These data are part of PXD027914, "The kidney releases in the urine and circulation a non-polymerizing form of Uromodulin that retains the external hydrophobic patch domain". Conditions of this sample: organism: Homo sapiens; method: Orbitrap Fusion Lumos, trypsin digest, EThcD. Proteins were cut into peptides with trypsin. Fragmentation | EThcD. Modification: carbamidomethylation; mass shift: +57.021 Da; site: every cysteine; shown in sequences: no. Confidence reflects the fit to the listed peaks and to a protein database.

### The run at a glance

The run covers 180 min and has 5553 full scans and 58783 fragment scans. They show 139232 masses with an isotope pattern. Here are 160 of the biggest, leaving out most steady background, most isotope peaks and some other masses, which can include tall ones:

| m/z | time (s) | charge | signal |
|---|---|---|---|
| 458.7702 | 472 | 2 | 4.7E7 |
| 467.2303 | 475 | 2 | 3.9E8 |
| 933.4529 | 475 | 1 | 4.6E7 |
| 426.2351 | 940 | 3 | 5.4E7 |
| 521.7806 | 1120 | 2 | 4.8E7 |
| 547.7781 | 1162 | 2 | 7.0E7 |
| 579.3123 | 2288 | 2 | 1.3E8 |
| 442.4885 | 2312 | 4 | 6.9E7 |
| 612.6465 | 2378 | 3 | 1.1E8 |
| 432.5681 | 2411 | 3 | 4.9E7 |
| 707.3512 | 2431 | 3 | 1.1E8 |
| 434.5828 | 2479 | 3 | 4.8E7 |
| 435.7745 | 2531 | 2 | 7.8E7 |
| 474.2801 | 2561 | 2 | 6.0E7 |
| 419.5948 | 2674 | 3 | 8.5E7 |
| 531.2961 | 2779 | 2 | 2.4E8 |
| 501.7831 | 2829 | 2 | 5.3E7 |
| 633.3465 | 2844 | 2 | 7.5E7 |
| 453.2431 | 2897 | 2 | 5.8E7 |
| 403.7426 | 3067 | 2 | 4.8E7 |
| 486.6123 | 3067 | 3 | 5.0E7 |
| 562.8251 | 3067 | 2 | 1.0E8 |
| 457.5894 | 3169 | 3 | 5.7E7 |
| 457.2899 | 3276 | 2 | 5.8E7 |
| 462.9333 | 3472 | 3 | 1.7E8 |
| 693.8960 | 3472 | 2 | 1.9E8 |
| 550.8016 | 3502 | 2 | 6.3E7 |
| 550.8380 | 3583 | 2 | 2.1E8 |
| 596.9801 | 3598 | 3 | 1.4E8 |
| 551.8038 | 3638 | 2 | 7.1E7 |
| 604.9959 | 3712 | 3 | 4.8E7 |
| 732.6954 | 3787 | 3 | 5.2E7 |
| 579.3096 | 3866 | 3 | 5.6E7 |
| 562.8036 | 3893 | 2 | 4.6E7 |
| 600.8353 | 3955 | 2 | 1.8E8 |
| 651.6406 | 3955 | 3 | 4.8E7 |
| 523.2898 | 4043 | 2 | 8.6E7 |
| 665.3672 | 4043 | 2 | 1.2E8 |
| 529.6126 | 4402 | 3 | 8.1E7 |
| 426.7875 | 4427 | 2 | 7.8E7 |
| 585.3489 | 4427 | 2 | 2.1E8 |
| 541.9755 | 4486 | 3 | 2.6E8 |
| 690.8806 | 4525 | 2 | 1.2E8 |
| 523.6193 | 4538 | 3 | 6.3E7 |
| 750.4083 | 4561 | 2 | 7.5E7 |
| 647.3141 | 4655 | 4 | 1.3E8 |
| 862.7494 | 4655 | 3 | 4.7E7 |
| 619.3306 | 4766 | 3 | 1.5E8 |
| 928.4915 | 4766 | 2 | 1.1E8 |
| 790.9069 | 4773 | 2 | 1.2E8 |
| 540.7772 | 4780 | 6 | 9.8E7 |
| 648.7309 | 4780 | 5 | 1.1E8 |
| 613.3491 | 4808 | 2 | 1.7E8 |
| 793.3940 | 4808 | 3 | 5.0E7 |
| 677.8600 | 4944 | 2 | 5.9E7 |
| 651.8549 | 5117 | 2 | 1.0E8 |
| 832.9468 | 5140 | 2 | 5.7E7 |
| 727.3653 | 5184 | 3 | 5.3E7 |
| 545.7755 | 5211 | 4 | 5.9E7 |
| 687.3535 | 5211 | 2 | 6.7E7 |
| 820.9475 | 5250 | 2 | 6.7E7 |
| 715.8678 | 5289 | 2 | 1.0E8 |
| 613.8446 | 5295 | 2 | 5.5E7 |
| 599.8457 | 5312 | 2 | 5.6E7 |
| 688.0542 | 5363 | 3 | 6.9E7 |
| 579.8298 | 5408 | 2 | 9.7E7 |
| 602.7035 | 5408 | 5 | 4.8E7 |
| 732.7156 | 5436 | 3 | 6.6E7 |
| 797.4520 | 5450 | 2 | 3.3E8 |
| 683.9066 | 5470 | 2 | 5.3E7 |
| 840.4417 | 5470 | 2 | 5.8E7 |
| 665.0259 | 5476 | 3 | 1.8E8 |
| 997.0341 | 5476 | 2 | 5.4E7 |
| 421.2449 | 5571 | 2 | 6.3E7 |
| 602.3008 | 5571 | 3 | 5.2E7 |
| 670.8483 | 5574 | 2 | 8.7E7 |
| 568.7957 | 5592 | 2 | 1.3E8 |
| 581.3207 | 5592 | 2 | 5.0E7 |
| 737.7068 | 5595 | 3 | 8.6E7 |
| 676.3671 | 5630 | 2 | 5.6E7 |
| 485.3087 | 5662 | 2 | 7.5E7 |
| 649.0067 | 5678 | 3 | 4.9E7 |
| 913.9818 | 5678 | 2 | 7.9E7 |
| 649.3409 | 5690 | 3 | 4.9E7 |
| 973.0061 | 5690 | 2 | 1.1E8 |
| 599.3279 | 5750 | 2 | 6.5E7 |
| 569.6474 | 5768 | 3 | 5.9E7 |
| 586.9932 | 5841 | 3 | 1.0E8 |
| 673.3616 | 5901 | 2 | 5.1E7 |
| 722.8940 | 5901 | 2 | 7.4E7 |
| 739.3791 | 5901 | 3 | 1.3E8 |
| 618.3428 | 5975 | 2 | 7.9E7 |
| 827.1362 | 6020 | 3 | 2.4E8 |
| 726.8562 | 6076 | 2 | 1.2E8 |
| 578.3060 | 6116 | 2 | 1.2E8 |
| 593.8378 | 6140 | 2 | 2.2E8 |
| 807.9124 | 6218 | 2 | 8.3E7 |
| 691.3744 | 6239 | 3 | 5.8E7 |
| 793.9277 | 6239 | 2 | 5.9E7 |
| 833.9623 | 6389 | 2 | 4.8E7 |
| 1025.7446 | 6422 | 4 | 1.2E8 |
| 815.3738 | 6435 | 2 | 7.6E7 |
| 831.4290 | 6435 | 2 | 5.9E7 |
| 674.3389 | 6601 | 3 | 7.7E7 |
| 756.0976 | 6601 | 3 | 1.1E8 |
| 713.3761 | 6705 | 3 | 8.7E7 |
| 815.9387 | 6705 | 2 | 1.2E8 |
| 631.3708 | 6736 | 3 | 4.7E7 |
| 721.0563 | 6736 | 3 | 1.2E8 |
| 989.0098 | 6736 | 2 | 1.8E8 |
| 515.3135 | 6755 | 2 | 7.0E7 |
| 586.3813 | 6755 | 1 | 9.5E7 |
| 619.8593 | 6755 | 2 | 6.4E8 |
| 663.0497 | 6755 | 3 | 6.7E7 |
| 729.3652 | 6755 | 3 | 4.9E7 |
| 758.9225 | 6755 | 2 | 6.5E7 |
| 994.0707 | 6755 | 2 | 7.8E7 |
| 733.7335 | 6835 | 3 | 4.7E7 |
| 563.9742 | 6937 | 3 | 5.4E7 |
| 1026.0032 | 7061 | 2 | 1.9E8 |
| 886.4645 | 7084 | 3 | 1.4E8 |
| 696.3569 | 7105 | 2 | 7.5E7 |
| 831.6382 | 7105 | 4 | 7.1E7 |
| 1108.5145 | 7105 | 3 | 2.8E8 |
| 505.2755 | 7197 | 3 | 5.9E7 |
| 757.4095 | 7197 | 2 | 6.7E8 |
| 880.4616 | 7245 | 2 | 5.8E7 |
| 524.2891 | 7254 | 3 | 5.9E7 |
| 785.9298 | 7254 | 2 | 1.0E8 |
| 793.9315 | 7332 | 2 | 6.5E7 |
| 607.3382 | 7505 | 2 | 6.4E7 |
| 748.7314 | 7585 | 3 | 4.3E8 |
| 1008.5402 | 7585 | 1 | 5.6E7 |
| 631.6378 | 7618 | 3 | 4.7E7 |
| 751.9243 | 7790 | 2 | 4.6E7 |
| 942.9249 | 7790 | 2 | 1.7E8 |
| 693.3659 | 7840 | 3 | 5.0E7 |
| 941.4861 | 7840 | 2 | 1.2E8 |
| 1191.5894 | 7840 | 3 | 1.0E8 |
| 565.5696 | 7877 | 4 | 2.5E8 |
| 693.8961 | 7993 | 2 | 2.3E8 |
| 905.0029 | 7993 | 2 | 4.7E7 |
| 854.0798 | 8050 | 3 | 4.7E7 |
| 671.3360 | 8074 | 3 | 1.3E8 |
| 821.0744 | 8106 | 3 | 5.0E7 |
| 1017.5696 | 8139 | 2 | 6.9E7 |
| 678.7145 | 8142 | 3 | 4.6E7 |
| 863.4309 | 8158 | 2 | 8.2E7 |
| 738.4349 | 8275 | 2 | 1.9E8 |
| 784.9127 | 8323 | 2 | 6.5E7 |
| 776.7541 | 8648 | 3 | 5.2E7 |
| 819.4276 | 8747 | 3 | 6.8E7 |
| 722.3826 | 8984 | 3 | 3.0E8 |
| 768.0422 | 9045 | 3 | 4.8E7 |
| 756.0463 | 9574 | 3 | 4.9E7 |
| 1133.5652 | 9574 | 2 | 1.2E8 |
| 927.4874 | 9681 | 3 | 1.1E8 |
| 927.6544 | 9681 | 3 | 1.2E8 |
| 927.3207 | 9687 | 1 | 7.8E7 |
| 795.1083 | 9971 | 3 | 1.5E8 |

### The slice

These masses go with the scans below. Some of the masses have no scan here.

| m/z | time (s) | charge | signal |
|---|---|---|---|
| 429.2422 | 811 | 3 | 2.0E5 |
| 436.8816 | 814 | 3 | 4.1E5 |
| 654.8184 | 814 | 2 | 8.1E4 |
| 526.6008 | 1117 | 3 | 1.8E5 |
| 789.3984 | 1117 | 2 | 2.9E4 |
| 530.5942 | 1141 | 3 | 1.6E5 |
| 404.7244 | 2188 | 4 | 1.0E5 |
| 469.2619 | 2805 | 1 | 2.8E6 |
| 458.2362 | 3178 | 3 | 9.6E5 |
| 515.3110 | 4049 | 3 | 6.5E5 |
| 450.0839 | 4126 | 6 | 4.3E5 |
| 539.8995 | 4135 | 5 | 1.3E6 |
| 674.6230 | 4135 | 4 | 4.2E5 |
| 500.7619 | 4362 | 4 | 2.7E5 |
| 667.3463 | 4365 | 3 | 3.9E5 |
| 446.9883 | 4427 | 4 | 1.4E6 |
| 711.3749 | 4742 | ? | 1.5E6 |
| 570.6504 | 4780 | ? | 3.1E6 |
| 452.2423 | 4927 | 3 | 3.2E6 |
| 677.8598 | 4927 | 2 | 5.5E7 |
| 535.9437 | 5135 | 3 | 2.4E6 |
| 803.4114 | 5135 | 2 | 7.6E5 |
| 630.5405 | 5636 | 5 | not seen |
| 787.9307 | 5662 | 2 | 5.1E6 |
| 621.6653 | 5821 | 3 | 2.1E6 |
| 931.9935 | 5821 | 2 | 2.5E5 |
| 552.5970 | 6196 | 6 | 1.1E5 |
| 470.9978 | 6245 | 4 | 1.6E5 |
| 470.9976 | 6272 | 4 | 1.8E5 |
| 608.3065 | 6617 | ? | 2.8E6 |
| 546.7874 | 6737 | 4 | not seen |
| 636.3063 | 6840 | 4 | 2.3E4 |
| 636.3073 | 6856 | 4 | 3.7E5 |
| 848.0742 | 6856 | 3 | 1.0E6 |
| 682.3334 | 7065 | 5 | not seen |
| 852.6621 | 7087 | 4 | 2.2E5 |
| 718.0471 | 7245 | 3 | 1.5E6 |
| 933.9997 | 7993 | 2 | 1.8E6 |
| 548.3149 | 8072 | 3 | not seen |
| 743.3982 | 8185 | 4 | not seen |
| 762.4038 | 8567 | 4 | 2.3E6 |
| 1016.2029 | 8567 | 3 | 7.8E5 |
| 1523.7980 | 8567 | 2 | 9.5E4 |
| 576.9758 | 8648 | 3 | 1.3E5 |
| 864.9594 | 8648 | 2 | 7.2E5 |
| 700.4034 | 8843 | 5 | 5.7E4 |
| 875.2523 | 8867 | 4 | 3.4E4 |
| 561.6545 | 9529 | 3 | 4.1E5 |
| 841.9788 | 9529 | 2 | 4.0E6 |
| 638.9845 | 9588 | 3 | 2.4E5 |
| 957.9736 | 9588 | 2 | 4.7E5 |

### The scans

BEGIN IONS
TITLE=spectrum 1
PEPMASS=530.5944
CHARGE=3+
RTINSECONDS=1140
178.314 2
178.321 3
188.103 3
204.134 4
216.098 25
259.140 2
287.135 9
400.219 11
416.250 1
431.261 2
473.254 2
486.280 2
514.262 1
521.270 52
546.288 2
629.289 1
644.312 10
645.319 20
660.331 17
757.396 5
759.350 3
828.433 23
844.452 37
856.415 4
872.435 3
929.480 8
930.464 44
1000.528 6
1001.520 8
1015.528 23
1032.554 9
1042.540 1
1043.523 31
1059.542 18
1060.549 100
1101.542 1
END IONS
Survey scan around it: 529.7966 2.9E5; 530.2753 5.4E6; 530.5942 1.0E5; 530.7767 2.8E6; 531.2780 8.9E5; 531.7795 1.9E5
Matches:
* DIHAHPELGNTETR: possible, 45%
* DLHAHPELGNTETR: unlikely, 15%
Peak labels (top candidate):
ion	m/z
y2-NH3	259.140
c8	930.464
c10	1101.542
Likely co-fragmented peptide: NTAINDGGIGK [z=2] - y2 204.134, b2 216.098, b3 287.135, b4 400.219, y5 431.261, b5 514.262, y6 546.288, b6 629.289, y7 660.331, y9 844.452, b9 856.415

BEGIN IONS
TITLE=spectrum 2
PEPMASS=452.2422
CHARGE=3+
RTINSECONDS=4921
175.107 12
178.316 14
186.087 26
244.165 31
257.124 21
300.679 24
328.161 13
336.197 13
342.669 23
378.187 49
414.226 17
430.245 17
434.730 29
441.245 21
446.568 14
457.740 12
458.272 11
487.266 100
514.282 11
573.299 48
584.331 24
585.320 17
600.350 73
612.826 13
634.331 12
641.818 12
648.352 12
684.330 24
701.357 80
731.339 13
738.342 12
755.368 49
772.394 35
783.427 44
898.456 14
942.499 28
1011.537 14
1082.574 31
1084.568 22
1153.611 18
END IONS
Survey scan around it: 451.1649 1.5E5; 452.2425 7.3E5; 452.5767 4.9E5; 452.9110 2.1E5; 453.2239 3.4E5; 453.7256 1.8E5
Matches:
* ANAALDQAIGWPK: confident, 99%
Peak labels:
ion	m/z
b2	186.087
y2	244.165
b3	257.124
y5++	300.679
b4	328.161
y6++	336.197
z3	414.226
y3	430.245
b5	441.245
p-NH3+++	446.568
y8++	457.740
c5	458.272
y4	487.266
y9++	514.282
c6	573.299
z5	584.331
y11++	585.320
y5	600.350
z12++	634.331
b7	684.330
c7	701.357
b8-NH3	738.342
b8	755.368
c8	772.394
z7	783.427
z8	898.456
c10	942.499
z9	1011.537
z10	1082.574
z11	1153.611

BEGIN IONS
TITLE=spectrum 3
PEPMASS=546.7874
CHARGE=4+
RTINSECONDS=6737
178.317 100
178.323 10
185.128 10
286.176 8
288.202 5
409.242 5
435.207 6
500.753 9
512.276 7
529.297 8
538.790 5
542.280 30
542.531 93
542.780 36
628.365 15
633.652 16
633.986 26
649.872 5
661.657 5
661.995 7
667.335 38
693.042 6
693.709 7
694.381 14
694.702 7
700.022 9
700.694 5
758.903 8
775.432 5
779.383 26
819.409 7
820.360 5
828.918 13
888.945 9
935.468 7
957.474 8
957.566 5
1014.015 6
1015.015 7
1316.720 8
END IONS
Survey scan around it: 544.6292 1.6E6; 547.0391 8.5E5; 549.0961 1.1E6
Matches:
* ALTPEVFAQKVDAEMEHLR: probable, 90%
Peak labels:
ion	m/z
b2	185.128
b3	286.176
y2	288.202
z3	409.242
z7++	435.207
y17++++	500.753
c5	529.297
p-H2O++++	542.280
p-NH3++++	542.531
p-NH3++++ 13C	542.780
c6	628.365
y16+++	633.652
y16+++ 13C	633.986
z17+++	661.995
y17+++	667.335
c13++	694.381
c14++	758.903
c7	775.432
z13++	779.383
z14++	828.918
c16++	888.945
c17++	957.474
c18++	1014.015
c12	1316.720

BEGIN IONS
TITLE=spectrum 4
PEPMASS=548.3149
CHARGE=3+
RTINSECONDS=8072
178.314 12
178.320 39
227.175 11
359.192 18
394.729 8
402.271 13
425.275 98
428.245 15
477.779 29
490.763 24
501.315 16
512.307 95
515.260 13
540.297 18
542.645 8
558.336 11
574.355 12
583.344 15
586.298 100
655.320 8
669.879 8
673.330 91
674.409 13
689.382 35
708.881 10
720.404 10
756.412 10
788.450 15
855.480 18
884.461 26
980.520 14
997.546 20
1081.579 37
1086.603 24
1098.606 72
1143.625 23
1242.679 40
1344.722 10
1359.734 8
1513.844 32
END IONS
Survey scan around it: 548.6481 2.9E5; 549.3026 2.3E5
Matches:
* LIGTELEVVDGVLTGK: confident, 99%
Peak labels:
ion	m/z
b2	227.175
y8++	394.729
c4	402.271
z5	501.315
z6	558.336
y6	574.355
y7	689.382
y14++	708.881
b7	756.412
y8	788.450
b8	855.480
c10	1086.603
c11	1143.625
z13+H	1344.722
y13	1359.734
c15	1513.844

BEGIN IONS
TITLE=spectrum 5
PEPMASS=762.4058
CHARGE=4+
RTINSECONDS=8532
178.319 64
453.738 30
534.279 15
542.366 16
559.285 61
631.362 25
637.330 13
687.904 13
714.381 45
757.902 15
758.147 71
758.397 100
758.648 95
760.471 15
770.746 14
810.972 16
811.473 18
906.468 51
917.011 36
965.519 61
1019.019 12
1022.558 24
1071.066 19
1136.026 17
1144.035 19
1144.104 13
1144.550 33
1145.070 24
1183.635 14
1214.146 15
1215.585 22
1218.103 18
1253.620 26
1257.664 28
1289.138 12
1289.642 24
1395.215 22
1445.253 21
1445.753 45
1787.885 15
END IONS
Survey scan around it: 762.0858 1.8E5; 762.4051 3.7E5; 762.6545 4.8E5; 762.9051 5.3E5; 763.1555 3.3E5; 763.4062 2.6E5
Matches:
* LQLVAAFNHLHIFVDPNPNPATSFVER: confident, 99%
Peak labels:
ion	m/z
y8++	453.738
z4	534.279
c5	542.366
y10++	559.285
c11++	631.362
y5	637.330
c12++	687.904
b19+++	714.381
p-H2O++++	757.902
p-NH3++++	758.147
p-NH3++++ 13C	758.397
p-NH3++++ 13C2	758.648
c7	760.471
c14++	810.972
c14++ 13C	811.473
y8	906.468
c16++	917.011
b17++	965.519
z18++	1019.019
c18++	1022.558
b19++	1071.066
c22++	1214.146
z11	1215.585
z21++	1218.103
z22++	1253.620
c23++	1257.664
z23++	1289.138
z23++ 13C	1289.642
z25++	1395.215
c26++	1445.253
c26++ 13C	1445.753
z16+H	1787.885

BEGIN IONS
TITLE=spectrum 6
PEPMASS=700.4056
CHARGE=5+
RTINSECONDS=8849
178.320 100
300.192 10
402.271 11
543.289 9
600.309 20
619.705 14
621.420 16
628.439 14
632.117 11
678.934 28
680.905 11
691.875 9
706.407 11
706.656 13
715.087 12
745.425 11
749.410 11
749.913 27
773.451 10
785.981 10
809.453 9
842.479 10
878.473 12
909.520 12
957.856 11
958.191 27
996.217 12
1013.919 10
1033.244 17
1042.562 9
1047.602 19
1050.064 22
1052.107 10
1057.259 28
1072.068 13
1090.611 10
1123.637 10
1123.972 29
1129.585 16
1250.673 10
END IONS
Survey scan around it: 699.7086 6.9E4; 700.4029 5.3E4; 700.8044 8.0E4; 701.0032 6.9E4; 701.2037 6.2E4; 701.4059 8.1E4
Matches:
* LVTAIIKPFKLDDVRESLSEIGVQGITVTEVK: probable, 90%
Peak labels:
ion	m/z
c4	402.271
c11++	621.420
c6	628.439
c12++	678.934
c19+++	715.087
z7	773.451
c14++	785.981
c25+++	909.520
z26+++	957.856
z26+++ 13C	958.191
c28+++	1013.919
z28+++	1033.244
c29+++	1047.602
z20++	1072.068
c30+++	1090.611
c31+++	1123.637
c31+++ 13C	1123.972
z21++	1129.585

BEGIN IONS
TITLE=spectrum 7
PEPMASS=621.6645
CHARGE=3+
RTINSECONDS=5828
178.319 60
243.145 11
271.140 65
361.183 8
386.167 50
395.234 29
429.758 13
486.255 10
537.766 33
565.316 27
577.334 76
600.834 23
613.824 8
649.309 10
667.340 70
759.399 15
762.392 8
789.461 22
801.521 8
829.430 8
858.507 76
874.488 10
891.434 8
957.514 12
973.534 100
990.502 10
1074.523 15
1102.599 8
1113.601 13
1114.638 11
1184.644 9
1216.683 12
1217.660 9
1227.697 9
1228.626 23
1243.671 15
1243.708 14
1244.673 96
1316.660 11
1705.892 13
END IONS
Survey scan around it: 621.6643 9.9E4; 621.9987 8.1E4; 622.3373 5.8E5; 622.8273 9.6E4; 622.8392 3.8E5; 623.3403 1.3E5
Matches:
* FSHPYLEVTPQIIYR: confident, 99%
Peak labels:
ion	m/z
y6++	395.234
b9++	537.766
c5	649.309
c6	762.392
y6	789.461
z7	874.488
c7	891.434
c8	990.502
b9	1074.523
z9	1102.599
c11	1316.660
c14	1705.892

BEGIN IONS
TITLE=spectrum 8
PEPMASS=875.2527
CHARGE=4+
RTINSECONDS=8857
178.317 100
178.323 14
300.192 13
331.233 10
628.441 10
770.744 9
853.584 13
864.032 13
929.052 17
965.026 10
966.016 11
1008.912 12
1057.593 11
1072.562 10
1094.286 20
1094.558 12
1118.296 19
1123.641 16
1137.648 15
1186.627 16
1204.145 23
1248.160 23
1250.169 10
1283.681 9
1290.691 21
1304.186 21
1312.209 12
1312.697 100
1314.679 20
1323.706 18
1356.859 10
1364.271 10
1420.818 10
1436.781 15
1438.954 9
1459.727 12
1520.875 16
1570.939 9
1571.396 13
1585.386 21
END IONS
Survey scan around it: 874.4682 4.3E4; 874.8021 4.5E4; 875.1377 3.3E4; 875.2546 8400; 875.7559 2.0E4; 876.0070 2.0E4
Matches:
* LVTAIIKPFKLDDVRESLSEIGVQGITVTEVK: probable, 90%
Peak labels:
ion	m/z
c3	331.233
c6	628.441
c8	853.584
c15++	864.032
z18++	965.026
z10	1057.593
c31+++	1123.641
z23++	1250.169
z24++	1323.706
c12	1356.859
c14	1570.939

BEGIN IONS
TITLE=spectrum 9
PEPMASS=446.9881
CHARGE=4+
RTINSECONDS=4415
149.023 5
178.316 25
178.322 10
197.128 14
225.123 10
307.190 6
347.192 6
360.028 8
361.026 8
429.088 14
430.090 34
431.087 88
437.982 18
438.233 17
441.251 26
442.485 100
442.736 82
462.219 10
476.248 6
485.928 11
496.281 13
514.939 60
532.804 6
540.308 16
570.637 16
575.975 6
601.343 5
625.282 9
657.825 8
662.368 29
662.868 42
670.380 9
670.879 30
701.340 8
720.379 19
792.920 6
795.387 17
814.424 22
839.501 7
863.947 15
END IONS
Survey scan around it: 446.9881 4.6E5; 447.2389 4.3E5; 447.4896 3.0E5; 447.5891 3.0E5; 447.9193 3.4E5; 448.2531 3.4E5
Matches:
* ELSDYLGRHPESLIR: likely, 75%
* ELSDYLGRHPESLLR: unlikely, 25%
Peak labels (top candidate):
ion	m/z
b2-H2O	225.123
c3	347.192
p-H2O++++	442.485
p-H2O++++ 13C	442.736
c4	462.219
c8++	476.248
y12+++	485.928
z8++	496.281
y13+++	514.939
y9++	532.804
z5	601.343
c5	625.282
c11++	657.825
y11-NH3++	662.368
z11++	662.868
y11++	670.879
c12++	701.340
z12++	720.379
c7	795.387
c14++	814.424

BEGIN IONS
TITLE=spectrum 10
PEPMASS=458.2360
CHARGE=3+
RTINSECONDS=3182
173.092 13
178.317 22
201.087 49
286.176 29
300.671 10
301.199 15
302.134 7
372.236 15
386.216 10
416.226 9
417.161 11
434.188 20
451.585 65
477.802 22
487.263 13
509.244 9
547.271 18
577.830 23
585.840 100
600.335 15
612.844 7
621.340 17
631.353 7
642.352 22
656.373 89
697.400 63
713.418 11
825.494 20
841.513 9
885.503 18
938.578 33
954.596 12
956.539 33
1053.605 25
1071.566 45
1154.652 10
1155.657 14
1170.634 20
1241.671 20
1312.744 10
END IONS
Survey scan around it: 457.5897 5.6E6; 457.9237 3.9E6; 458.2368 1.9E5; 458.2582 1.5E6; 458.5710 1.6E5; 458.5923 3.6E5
Matches: unknown
Part of the spectrum fits: AETDLKLPADVAK [z=3] - b2 201.087, b3 302.134, b4 417.161, y6 600.335, y7 713.418, y8 841.513, y9 954.596

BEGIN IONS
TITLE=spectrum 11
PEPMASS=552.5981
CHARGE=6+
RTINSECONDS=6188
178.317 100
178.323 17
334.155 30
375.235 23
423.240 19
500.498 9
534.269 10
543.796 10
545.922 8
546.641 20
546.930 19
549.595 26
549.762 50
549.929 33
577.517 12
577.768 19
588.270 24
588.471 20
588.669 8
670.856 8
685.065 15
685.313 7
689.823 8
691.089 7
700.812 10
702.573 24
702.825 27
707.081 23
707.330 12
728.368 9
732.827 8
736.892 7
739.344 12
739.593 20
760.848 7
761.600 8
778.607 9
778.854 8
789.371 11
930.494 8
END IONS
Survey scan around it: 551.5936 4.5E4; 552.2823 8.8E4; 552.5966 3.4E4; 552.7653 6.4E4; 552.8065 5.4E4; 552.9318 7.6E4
Matches:
* ALAIQHGHFYWNDHYPDSHLFADAESLR: possible, 60%
Peak labels:
ion	m/z
y3	375.235
c8++	423.240
p-H2O^6	549.595
p-NH3^6	549.762
p-NH3^6 13C	549.929
c12++	728.368

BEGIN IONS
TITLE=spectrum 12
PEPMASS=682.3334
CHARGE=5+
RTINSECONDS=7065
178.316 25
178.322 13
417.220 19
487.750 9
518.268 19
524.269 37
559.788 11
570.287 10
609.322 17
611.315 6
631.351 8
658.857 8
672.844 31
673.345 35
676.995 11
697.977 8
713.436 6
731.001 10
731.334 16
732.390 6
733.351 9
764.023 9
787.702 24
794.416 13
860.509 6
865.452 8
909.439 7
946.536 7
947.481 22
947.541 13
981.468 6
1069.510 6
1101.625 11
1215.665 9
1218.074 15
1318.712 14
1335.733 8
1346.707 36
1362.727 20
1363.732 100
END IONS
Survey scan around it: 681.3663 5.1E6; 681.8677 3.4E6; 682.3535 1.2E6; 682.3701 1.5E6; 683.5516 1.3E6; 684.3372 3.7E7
Matches:
* WKADADNHGATDFTWDLFVVAGNPGVHAGNPK: possible, 60%
Peak labels:
ion	m/z
z10++	487.750
c4	518.268
y11++	524.269
y12++	559.788
y13++	609.322
y14++	658.857
b18+++	697.977
b19+++	731.001
b19+++ 13C	731.334
y15++	732.390
b20+++	764.023
b21+++	787.702
c22++	1218.074

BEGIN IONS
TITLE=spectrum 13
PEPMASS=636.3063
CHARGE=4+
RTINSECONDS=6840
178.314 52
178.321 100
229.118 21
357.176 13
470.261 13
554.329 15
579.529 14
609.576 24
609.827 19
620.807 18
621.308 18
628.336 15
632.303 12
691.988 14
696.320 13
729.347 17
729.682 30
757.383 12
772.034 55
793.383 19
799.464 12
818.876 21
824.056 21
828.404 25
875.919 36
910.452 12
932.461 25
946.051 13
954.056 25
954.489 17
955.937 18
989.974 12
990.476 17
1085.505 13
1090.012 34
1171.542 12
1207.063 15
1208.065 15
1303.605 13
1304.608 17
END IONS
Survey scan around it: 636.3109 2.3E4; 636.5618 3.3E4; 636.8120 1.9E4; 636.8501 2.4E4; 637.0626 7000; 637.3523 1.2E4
Matches:
* DIQLFAAMSGDHNPVHLDAEYAK: confident, 99%
Peak labels:
ion	m/z
b2	229.118
b3	357.176
b4	470.261
z11++	620.807
z11++ 13C	621.308
y6	696.320
y20+++	729.347
y20+++ 13C	729.682
y21+++	772.034
z7	793.383
z15++	818.876
c16++	875.919
c17++	932.461
c18++	989.974
c18++ 13C	990.476
z20++	1085.505
c20++	1090.012
c21++	1171.542
c22++	1207.063
c12	1303.605
c12 13C	1304.608

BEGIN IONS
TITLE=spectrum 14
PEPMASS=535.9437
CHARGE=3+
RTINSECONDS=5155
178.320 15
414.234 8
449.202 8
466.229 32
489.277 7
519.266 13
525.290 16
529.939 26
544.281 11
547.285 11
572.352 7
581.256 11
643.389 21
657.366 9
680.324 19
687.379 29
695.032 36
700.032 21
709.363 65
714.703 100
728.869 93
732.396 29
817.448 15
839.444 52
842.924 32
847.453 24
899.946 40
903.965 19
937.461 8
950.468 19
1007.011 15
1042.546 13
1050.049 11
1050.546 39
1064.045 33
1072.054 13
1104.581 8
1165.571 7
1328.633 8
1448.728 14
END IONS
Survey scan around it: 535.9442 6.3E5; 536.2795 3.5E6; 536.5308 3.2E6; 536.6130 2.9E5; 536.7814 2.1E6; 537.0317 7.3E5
Matches:
* RLSDLAGCTLSAWR: probable, 90%
Peak labels:
ion	m/z
c4	489.277
y4	519.266
p-H2O+++	529.939
b10++	544.281
c10	1104.581
c13	1448.728

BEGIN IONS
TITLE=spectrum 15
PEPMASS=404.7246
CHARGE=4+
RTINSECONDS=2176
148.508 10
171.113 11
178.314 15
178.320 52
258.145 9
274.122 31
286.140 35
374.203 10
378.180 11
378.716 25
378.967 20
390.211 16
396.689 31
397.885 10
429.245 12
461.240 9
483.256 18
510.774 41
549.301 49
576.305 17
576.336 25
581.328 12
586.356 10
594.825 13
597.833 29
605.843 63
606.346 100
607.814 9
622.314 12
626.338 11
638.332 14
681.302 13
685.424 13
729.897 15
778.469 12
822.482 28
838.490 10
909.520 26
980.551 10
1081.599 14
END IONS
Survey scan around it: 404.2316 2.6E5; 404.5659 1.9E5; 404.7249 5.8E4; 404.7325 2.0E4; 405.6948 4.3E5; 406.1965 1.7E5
Matches:
* AKPDAIVMHPGPINR: probable, 90%
Peak labels:
ion	m/z
c4	429.245
y8++	461.240
b5	483.256
y9++	510.774
z11++	594.825
c14++	729.897

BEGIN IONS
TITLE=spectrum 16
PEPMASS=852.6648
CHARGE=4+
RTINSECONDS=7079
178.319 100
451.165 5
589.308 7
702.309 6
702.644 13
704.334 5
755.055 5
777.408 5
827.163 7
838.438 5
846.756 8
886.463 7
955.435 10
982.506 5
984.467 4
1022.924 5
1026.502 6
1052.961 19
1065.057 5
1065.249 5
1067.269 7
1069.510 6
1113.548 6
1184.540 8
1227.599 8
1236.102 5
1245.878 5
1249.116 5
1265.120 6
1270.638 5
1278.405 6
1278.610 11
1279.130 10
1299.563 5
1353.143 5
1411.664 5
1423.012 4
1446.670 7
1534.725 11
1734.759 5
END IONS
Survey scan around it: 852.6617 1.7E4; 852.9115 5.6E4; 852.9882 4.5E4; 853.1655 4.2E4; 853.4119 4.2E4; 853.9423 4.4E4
Matches:
* WKADADNHGATDFTWDLFVVAGNPGVHAGNPK: possible, 60%
Peak labels:
ion	m/z
c5	589.308
c6	704.334
z17++	838.438
c8	955.435
c11	1184.540
z24++	1227.599
c12	1299.563
z26++	1353.143

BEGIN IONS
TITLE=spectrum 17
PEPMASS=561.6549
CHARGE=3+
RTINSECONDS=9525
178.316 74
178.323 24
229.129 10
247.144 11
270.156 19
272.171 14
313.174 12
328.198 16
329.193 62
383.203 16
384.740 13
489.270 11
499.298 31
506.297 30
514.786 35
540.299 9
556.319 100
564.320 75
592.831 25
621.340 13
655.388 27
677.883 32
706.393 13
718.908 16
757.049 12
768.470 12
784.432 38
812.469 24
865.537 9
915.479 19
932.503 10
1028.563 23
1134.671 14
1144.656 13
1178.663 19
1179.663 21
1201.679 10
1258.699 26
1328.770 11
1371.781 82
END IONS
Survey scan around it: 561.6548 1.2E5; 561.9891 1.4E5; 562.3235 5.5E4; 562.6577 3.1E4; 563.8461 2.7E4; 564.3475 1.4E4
Matches:
* VFELDPTLLVGGLGPR: confident, 99%
Peak labels:
ion	m/z
b2	247.144
y2	272.171
z3	313.174
y7++	328.198
y3	329.193
y8++	384.740
b4	489.270
y5	499.298
c4	506.297
z6	540.299
y6	556.319
y7	655.388
y14++	718.908
y8	768.470
z15++	784.432
z9	865.537
b8	915.479
c8	932.503
b9	1028.563
c10	1144.656
z12	1178.663
z12+H	1179.663
c11	1201.679
c12	1258.699
c13	1371.781

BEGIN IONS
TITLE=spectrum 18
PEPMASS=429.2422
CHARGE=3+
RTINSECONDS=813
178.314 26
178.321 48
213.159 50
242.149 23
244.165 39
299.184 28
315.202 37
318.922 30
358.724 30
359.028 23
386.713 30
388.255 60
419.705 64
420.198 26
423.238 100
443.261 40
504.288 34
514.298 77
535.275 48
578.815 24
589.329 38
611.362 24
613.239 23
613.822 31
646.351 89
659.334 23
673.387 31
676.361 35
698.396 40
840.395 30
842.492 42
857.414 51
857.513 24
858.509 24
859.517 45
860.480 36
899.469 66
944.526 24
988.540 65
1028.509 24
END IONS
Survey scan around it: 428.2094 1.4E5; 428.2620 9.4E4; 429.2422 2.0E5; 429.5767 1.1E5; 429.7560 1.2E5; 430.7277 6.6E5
Matches:
* LKESGGTVAQAPK: confident, 99%
Peak labels:
ion	m/z
y2	244.165
z3	299.184
y3	315.202
b8++	386.713
c3	388.255
p-H2O+++	423.238
y4	443.261
y5	514.298
c12++	578.815
c6	589.329
z7	698.396
c9	860.480
z10	899.469
c10	988.540
z11	1028.509

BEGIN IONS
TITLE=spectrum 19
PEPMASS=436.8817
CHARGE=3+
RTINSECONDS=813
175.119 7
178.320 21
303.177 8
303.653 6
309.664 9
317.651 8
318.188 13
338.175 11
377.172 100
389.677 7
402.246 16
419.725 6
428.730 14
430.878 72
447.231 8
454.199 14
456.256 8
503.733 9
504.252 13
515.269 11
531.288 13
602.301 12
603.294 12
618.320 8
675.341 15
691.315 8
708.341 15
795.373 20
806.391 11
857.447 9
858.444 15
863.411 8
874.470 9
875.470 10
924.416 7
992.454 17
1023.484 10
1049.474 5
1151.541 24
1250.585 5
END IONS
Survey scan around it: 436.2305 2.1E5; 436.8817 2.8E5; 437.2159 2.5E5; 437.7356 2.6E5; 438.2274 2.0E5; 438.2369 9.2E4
Matches:
* SRGEGFGSEVQR: confident, 99%
Peak labels:
ion	m/z
y1	175.119
y2	303.177
y5++	309.664
b6++	317.651
c3	318.188
y6++	338.175
b8++	389.677
y3	402.246
p-H2O+++	430.878
c4	447.231
b9++	454.199
b10++	503.733
c5	504.252
z4	515.269
y4	531.288
z5	602.301
z11++	603.294
y5	618.320
y6	675.341
b7	691.315
c7	708.341
c8	795.373
z7	806.391
z8	863.411
c9	924.416
z9	992.454
c10	1023.484
z10	1049.474
c11	1151.541

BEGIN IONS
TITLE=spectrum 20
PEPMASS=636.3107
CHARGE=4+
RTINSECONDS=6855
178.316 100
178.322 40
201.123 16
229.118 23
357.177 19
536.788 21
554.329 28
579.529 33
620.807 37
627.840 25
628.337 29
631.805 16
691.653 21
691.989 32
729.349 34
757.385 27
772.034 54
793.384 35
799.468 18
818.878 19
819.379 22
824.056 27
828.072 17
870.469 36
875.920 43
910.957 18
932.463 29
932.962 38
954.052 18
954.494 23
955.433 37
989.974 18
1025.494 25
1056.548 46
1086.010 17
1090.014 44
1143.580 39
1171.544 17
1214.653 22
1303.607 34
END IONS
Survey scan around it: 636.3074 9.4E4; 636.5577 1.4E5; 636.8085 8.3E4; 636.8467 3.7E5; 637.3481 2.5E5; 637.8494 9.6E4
Same precursor as scan 13 and at about the same time. Recurring here: scan 13's c18++, c20++, c21++, y20+++, y21+++, z7, z11++ and z15++.
Matches:
* DIQLFAAMSGDHNPVHLDAEYAK: probable, 90%
Peak labels:
ion	m/z
a2	201.123
b2	229.118
b3	357.177
z11++	620.807
p-H2O++++	631.805
y19+++	691.653
y19+++ 13C	691.989
y20+++	729.349
y21+++	772.034
z7	793.384
z15++	818.878
z15++ 13C	819.379
c16++	875.920
c17++	932.463
c17++ 13C	932.962
z18++	955.433
c18++	989.974
c19++	1025.494
c20++	1090.014
c21++	1171.544
c12	1303.607

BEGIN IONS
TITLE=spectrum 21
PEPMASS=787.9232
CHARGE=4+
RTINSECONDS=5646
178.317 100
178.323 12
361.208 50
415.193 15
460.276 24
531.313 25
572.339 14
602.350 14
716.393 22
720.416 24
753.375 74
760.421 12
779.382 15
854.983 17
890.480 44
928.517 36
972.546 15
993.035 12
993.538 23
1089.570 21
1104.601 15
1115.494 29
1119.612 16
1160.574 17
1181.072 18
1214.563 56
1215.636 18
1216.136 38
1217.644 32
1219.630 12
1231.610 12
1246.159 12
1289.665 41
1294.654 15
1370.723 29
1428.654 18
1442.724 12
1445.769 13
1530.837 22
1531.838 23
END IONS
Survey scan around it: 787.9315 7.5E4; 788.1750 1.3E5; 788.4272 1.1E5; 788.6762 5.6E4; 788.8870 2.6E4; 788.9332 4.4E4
Matches:
* QILEASGQKVPDSKPIFEFNPSHPLIEK: probable, 90%
Peak labels:
ion	m/z
c5	572.339
c7	716.393
z6	720.416
c16++	854.983
z15++	890.480
c17++	928.517
c9	972.546
c18++	993.035
c18++ 13C	993.538
z19++	1089.570
c22++	1215.636
c22++ 13C	1216.136
z21++	1217.644
z22++	1246.159
z23++	1289.665
z11	1294.654
c13	1370.723
z12+H	1442.724
c26++	1445.769

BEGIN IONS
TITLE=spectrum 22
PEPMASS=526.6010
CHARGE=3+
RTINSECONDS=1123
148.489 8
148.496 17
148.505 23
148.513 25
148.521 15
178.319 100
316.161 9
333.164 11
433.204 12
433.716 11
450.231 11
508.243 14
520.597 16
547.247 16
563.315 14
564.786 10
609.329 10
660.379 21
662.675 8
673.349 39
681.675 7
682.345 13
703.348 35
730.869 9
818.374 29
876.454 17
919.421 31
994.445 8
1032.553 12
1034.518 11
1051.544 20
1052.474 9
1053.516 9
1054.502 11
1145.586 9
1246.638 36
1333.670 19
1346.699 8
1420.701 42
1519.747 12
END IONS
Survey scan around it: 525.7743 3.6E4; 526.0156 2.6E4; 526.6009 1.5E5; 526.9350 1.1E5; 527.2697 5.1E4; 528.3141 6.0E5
Matches:
* TDAQNRDTIITSSR: confident, 99%
Peak labels:
ion	m/z
z3	333.164
c4	433.204
y4	450.231
b9++	508.243
p-H2O+++	520.597
c5	547.247
y5	563.315
b10++	564.786
z6	660.379
z12++	673.349
c6	703.348
z13++	730.869
c7	818.374
z8	876.454
c8	919.421
z9	1032.553
c10	1145.586
c11	1246.638
c12	1333.670
z12+H	1346.699
c13	1420.701

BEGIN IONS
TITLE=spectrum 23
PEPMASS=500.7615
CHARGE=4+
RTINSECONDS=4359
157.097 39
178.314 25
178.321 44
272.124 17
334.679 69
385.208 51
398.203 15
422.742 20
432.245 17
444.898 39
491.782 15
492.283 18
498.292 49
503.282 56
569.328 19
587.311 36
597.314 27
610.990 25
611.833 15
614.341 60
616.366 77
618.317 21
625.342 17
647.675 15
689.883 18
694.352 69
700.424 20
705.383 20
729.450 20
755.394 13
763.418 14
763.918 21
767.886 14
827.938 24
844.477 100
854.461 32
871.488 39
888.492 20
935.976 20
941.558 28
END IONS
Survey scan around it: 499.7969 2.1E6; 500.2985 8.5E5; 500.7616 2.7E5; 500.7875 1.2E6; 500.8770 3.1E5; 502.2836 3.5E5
Matches:
* VHVNFAPPITERFEDTK: confident, 99%
Peak labels:
ion	m/z
b6++	334.679
y6++	398.203
y11+++	444.898
b5	597.314
c11++	611.833
c5	614.341
y10++	618.317
c12++	689.883
z12++	694.352
c13++	763.418
c13++ 13C	763.918
z13++	767.886
c14++	827.938
c16++	935.976

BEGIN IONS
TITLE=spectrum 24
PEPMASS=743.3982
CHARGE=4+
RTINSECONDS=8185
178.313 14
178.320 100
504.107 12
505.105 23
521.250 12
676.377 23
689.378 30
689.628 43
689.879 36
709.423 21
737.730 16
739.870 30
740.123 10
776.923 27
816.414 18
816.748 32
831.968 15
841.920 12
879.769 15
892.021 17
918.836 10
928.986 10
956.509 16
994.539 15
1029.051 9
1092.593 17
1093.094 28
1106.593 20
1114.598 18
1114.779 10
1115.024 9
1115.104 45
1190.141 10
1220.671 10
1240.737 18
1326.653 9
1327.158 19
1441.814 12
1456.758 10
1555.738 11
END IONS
Matches:
* SEPNSLLPENLNDNKIINQLIDLHAR: probable, 90%
Peak labels:
ion	m/z
y24++++	689.378
y24++++ 13C	689.628
y24++++ 13C2	689.879
z12++	709.423
y14++	831.968
c15++	841.920
y24+++	918.836
z25+++	956.509
z17++	994.539
y19-H2O++	1106.593
z21++	1220.671

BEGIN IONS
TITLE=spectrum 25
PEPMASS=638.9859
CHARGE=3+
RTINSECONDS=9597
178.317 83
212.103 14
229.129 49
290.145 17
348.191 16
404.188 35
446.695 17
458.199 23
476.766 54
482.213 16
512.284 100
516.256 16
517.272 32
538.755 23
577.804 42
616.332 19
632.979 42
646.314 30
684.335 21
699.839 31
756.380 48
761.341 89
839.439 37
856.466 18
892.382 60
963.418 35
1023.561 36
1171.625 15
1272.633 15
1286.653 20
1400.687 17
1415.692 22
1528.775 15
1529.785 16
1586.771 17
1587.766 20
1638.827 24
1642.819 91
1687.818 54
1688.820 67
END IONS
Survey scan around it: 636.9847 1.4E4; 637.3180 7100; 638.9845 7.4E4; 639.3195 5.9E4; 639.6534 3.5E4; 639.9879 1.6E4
Matches:
* NPTWAGLVLAMDELNDR: confident, 99%
Peak labels:
ion	m/z
b2	212.103
c2	229.129
y2	290.145
y3	404.188
y7++	446.695
y8++	482.213
c4	516.256
y4	517.272
y9++	538.755
p-H2O+++	632.979
y5	646.314
y6	761.341
b8	839.439
c8	856.466
y7	892.382
y8	963.418
b10	1023.561
c11	1171.625
z11	1272.633
c12	1286.653
z13	1400.687
c13	1415.692
c14	1528.775
c14 13C	1529.785
z14	1586.771
z14 13C	1587.766
c15	1642.819
z15	1687.818
z15+H	1688.820

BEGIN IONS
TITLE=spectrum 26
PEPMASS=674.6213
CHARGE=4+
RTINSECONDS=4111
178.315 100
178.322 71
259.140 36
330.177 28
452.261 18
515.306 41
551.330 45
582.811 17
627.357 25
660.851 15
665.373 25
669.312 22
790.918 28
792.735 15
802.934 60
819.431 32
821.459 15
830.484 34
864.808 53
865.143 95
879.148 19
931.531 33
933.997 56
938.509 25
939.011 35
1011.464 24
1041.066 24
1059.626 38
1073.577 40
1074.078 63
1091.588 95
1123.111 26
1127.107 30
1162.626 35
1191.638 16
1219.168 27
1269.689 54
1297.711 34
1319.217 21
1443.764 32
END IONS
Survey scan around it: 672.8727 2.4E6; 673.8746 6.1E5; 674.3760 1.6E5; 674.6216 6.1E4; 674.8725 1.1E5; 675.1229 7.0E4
Matches:
* SLPHVNVGTIGHVDHGKTTLTAALTR: confident, 99%
Peak labels:
ion	m/z
y2-NH3	259.140
c4	452.261
z5	515.306
c5	551.330
z12++	627.357
c6	665.373
c15++	790.918
z15++	802.934
c16++	819.431
c8	821.459
z8	830.484
z25+++	864.808
z25+++ 13C	865.143
z9	931.531
c18++	933.997
z18++	938.509
z18++ 13C	939.011
c20++	1041.066
z10	1059.626
z21++	1073.577
b21-H2O++	1074.078
c21++	1091.588
z22++	1123.111
c22++	1127.107
c23++	1162.626
z23++	1191.638
c24++	1219.168
c25++	1269.689
c14	1443.764

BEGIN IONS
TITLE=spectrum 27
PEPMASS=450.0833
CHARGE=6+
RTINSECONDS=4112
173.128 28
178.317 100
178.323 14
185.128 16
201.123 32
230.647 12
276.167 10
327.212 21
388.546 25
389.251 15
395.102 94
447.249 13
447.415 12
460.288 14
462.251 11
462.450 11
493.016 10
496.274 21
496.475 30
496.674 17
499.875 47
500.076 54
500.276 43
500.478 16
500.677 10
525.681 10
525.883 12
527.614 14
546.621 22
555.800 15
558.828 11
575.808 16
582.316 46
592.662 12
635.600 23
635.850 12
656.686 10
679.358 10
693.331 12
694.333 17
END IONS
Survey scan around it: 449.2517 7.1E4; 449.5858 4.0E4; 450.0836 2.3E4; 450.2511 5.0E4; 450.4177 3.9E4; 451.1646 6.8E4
Matches:
* SLPHVNVGTIGHVDHGKTTLTAALTR: probable, 90%
Peak labels:
ion	m/z
a2	173.128
b2	201.123
y4++	230.647
y2	276.167
y3	389.251
p-NH3^6	447.249
p-NH3^6 13C	447.415
y4	460.288
y13+++	462.251
c15+++	527.614
c16+++	546.621
z11++	558.828
c19+++	656.686

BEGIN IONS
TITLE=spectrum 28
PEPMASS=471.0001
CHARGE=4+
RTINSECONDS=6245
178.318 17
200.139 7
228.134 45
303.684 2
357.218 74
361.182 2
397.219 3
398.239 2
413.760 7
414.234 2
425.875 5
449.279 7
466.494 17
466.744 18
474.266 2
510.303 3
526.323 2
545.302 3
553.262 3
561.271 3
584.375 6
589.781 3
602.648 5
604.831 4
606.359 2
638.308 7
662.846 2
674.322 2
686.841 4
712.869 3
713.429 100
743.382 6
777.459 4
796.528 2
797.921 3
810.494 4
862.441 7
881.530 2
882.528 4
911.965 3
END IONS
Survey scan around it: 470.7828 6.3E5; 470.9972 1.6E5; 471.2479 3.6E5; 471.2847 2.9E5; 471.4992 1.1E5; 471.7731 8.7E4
Matches:
* ELHILPGFFHDTLGER: likely, 80%
* ELHLLPGFFHDTLGER: unlikely, 10%
Peak labels (top candidate):
ion	m/z
b5++	303.684
y3	361.182
c3	397.219
y11+++	425.875
p-H2O++++	466.494
p-NH3++++	466.744
y4	474.266
c4	510.303
z9++	553.262
y9++	561.271
y10++	589.781
c10++	604.831
b5	606.359
y11++	638.308
z6	674.322
z12++	686.841
c12++	712.869
z13++	743.382
c7	777.459
c14++	797.921
c15++	862.441

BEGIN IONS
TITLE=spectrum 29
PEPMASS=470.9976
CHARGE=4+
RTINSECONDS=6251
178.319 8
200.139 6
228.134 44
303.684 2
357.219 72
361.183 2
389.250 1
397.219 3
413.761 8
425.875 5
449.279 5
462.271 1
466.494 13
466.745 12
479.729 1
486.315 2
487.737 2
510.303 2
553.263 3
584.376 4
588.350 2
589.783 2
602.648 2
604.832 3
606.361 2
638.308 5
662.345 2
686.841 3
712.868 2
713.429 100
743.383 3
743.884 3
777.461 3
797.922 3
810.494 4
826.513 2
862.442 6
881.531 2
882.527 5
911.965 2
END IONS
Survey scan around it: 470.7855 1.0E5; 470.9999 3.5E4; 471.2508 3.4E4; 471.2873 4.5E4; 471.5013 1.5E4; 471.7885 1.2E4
Matches:
* ELHILPGFFHDTLGER: probable, 90%
* ELHLLPGFFHDTLGER: unlikely, 10%
Peak labels (top candidate):
ion	m/z
b5++	303.684
y3	361.183
c3	397.219
y11+++	425.875
p-H2O++++	466.494
p-NH3++++	466.745
z8++	479.729
y8++	487.737
c4	510.303
z9++	553.263
b5-H2O	588.350
y10++	589.783
c10++	604.832
b5	606.361
y11++	638.308
c11++	662.345
z12++	686.841
c12++	712.868
z13++	743.383
z13++ 13C	743.884
c7	777.461
c14++	797.922
c15++	862.442

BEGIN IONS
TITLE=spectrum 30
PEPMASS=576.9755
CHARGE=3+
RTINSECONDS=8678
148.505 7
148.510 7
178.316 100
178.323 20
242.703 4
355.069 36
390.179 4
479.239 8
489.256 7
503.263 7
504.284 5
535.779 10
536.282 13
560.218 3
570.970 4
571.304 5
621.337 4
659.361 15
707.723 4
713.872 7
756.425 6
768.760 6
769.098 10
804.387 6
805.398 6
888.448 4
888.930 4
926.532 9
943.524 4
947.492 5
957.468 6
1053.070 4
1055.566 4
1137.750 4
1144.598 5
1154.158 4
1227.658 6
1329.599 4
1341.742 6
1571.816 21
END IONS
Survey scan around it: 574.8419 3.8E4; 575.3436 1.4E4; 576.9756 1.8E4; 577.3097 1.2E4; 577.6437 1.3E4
Matches:
* MSPGLTAEGLIGLWQR: confident, 99%
Peak labels:
ion	m/z
c4	390.179
y3	489.256
c5	503.263
y14+++	504.284
p-H2O+++	570.970
p-H2O+++ 13C	571.304
y5	659.361
z6	756.425
c8	804.387
z8	926.532
b10	957.468
z9	1055.566
c12	1144.598
z11	1227.658
z12+H	1341.742
c15	1571.816

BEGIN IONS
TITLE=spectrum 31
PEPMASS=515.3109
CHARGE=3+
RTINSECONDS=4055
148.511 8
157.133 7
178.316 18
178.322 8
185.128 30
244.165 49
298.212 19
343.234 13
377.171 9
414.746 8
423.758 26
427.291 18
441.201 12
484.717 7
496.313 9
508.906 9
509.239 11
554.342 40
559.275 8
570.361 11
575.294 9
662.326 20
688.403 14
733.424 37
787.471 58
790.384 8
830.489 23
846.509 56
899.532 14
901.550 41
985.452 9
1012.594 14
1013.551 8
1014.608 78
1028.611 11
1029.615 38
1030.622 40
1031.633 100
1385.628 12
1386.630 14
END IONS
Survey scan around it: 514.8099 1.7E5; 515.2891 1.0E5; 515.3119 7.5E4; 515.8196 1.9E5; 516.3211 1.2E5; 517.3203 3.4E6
Matches:
* LRQQGYRIALVAR: possible, 45%
Peak labels: no ion series assigned
Likely co-fragmented peptide: ALLYQVVPK [z=2] - b2 185.128, y2 244.165, b3 298.212, y3 343.234, y5 570.361, b6 688.403, y6 733.424, b7 787.471, y7 846.509

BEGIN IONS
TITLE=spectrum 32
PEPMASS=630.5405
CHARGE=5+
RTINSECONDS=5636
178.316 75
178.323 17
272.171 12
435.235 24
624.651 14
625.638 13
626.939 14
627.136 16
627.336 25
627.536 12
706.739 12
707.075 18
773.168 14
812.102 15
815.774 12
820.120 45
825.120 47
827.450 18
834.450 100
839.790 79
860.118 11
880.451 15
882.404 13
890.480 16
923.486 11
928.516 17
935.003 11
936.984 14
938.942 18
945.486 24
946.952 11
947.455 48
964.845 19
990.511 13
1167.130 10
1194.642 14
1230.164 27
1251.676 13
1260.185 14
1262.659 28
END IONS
Matches:
* QILEASGQKVPDSKPIFEFNPSHPLIEK: possible, 60%
Peak labels:
ion	m/z
int(SHPL)	435.235
p-H2O^5	626.939
p-NH3^5	627.136
p-NH3^5 13C	627.336
p-NH3^5 13C2	627.536
z21+++	812.102
y14++	834.450
z23+++	860.118
z15++	890.480
c17++	928.516
y17-H2O++	990.511

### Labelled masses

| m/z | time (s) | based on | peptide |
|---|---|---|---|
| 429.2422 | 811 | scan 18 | LKESGGTVAQAPK |
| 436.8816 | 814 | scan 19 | SRGEGFGSEVQR |
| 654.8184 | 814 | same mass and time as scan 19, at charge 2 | SRGEGFGSEVQR |
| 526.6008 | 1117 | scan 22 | TDAQNRDTIITSSR |
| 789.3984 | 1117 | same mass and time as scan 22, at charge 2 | TDAQNRDTIITSSR |
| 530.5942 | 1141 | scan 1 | DIHAHPELGNTETR (only a guess) |
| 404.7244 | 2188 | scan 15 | AKPDAIVMHPGPINR |
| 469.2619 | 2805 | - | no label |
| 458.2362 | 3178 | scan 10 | no label |
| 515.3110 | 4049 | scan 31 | LRQQGYRIALVAR (only a guess) |
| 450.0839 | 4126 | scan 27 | SLPHVNVGTIGHVDHGKTTLTAALTR |
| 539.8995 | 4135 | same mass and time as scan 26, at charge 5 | SLPHVNVGTIGHVDHGKTTLTAALTR |
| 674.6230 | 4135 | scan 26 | SLPHVNVGTIGHVDHGKTTLTAALTR |
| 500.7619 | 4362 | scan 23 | VHVNFAPPITERFEDTK |
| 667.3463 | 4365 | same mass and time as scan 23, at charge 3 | VHVNFAPPITERFEDTK |
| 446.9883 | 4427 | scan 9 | ELSDYLGRHPESLIR (I or L uncertain) |
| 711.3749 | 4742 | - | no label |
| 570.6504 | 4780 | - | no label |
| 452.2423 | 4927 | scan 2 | ANAALDQAIGWPK |
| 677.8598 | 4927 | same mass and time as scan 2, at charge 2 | ANAALDQAIGWPK |
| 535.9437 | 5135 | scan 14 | RLSDLAGCTLSAWR |
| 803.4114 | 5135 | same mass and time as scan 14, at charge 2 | RLSDLAGCTLSAWR |
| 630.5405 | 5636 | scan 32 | QILEASGQKVPDSKPIFEFNPSHPLIEK (uncertain) |
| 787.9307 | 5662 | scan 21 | QILEASGQKVPDSKPIFEFNPSHPLIEK |
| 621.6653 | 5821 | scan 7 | FSHPYLEVTPQIIYR |
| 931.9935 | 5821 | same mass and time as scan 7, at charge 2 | FSHPYLEVTPQIIYR |
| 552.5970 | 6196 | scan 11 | ALAIQHGHFYWNDHYPDSHLFADAESLR (uncertain) |
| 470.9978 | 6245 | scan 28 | ELHILPGFFHDTLGER (I or L uncertain) |
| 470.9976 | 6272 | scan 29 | ELHILPGFFHDTLGER |
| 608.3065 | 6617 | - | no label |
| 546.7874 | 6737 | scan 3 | ALTPEVFAQKVDAEMEHLR |
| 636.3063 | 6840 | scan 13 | DIQLFAAMSGDHNPVHLDAEYAK |
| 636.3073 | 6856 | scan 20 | DIQLFAAMSGDHNPVHLDAEYAK |
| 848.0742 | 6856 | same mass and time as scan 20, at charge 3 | DIQLFAAMSGDHNPVHLDAEYAK |
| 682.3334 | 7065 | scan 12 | WKADADNHGATDFTWDLFVVAGNPGVHAGNPK (uncertain) |
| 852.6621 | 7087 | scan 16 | WKADADNHGATDFTWDLFVVAGNPGVHAGNPK (uncertain) |
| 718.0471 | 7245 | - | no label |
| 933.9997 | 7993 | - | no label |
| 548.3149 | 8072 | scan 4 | LIGTELEVVDGVLTGK |
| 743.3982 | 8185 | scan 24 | SEPNSLLPENLNDNKIINQLIDLHAR |
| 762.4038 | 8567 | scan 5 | LQLVAAFNHLHIFVDPNPNPATSFVER |
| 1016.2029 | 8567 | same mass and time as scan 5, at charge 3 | LQLVAAFNHLHIFVDPNPNPATSFVER |
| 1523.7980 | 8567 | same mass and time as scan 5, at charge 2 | LQLVAAFNHLHIFVDPNPNPATSFVER |
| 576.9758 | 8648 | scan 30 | MSPGLTAEGLIGLWQR |
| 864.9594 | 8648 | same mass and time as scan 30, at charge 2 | MSPGLTAEGLIGLWQR |
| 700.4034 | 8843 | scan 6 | LVTAIIKPFKLDDVRESLSEIGVQGITVTEVK |
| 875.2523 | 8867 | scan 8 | LVTAIIKPFKLDDVRESLSEIGVQGITVTEVK |
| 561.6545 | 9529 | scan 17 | VFELDPTLLVGGLGPR |
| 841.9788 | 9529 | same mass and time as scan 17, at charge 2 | VFELDPTLLVGGLGPR |
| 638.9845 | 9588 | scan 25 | NPTWAGLVLAMDELNDR |
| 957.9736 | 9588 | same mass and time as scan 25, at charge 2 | NPTWAGLVLAMDELNDR |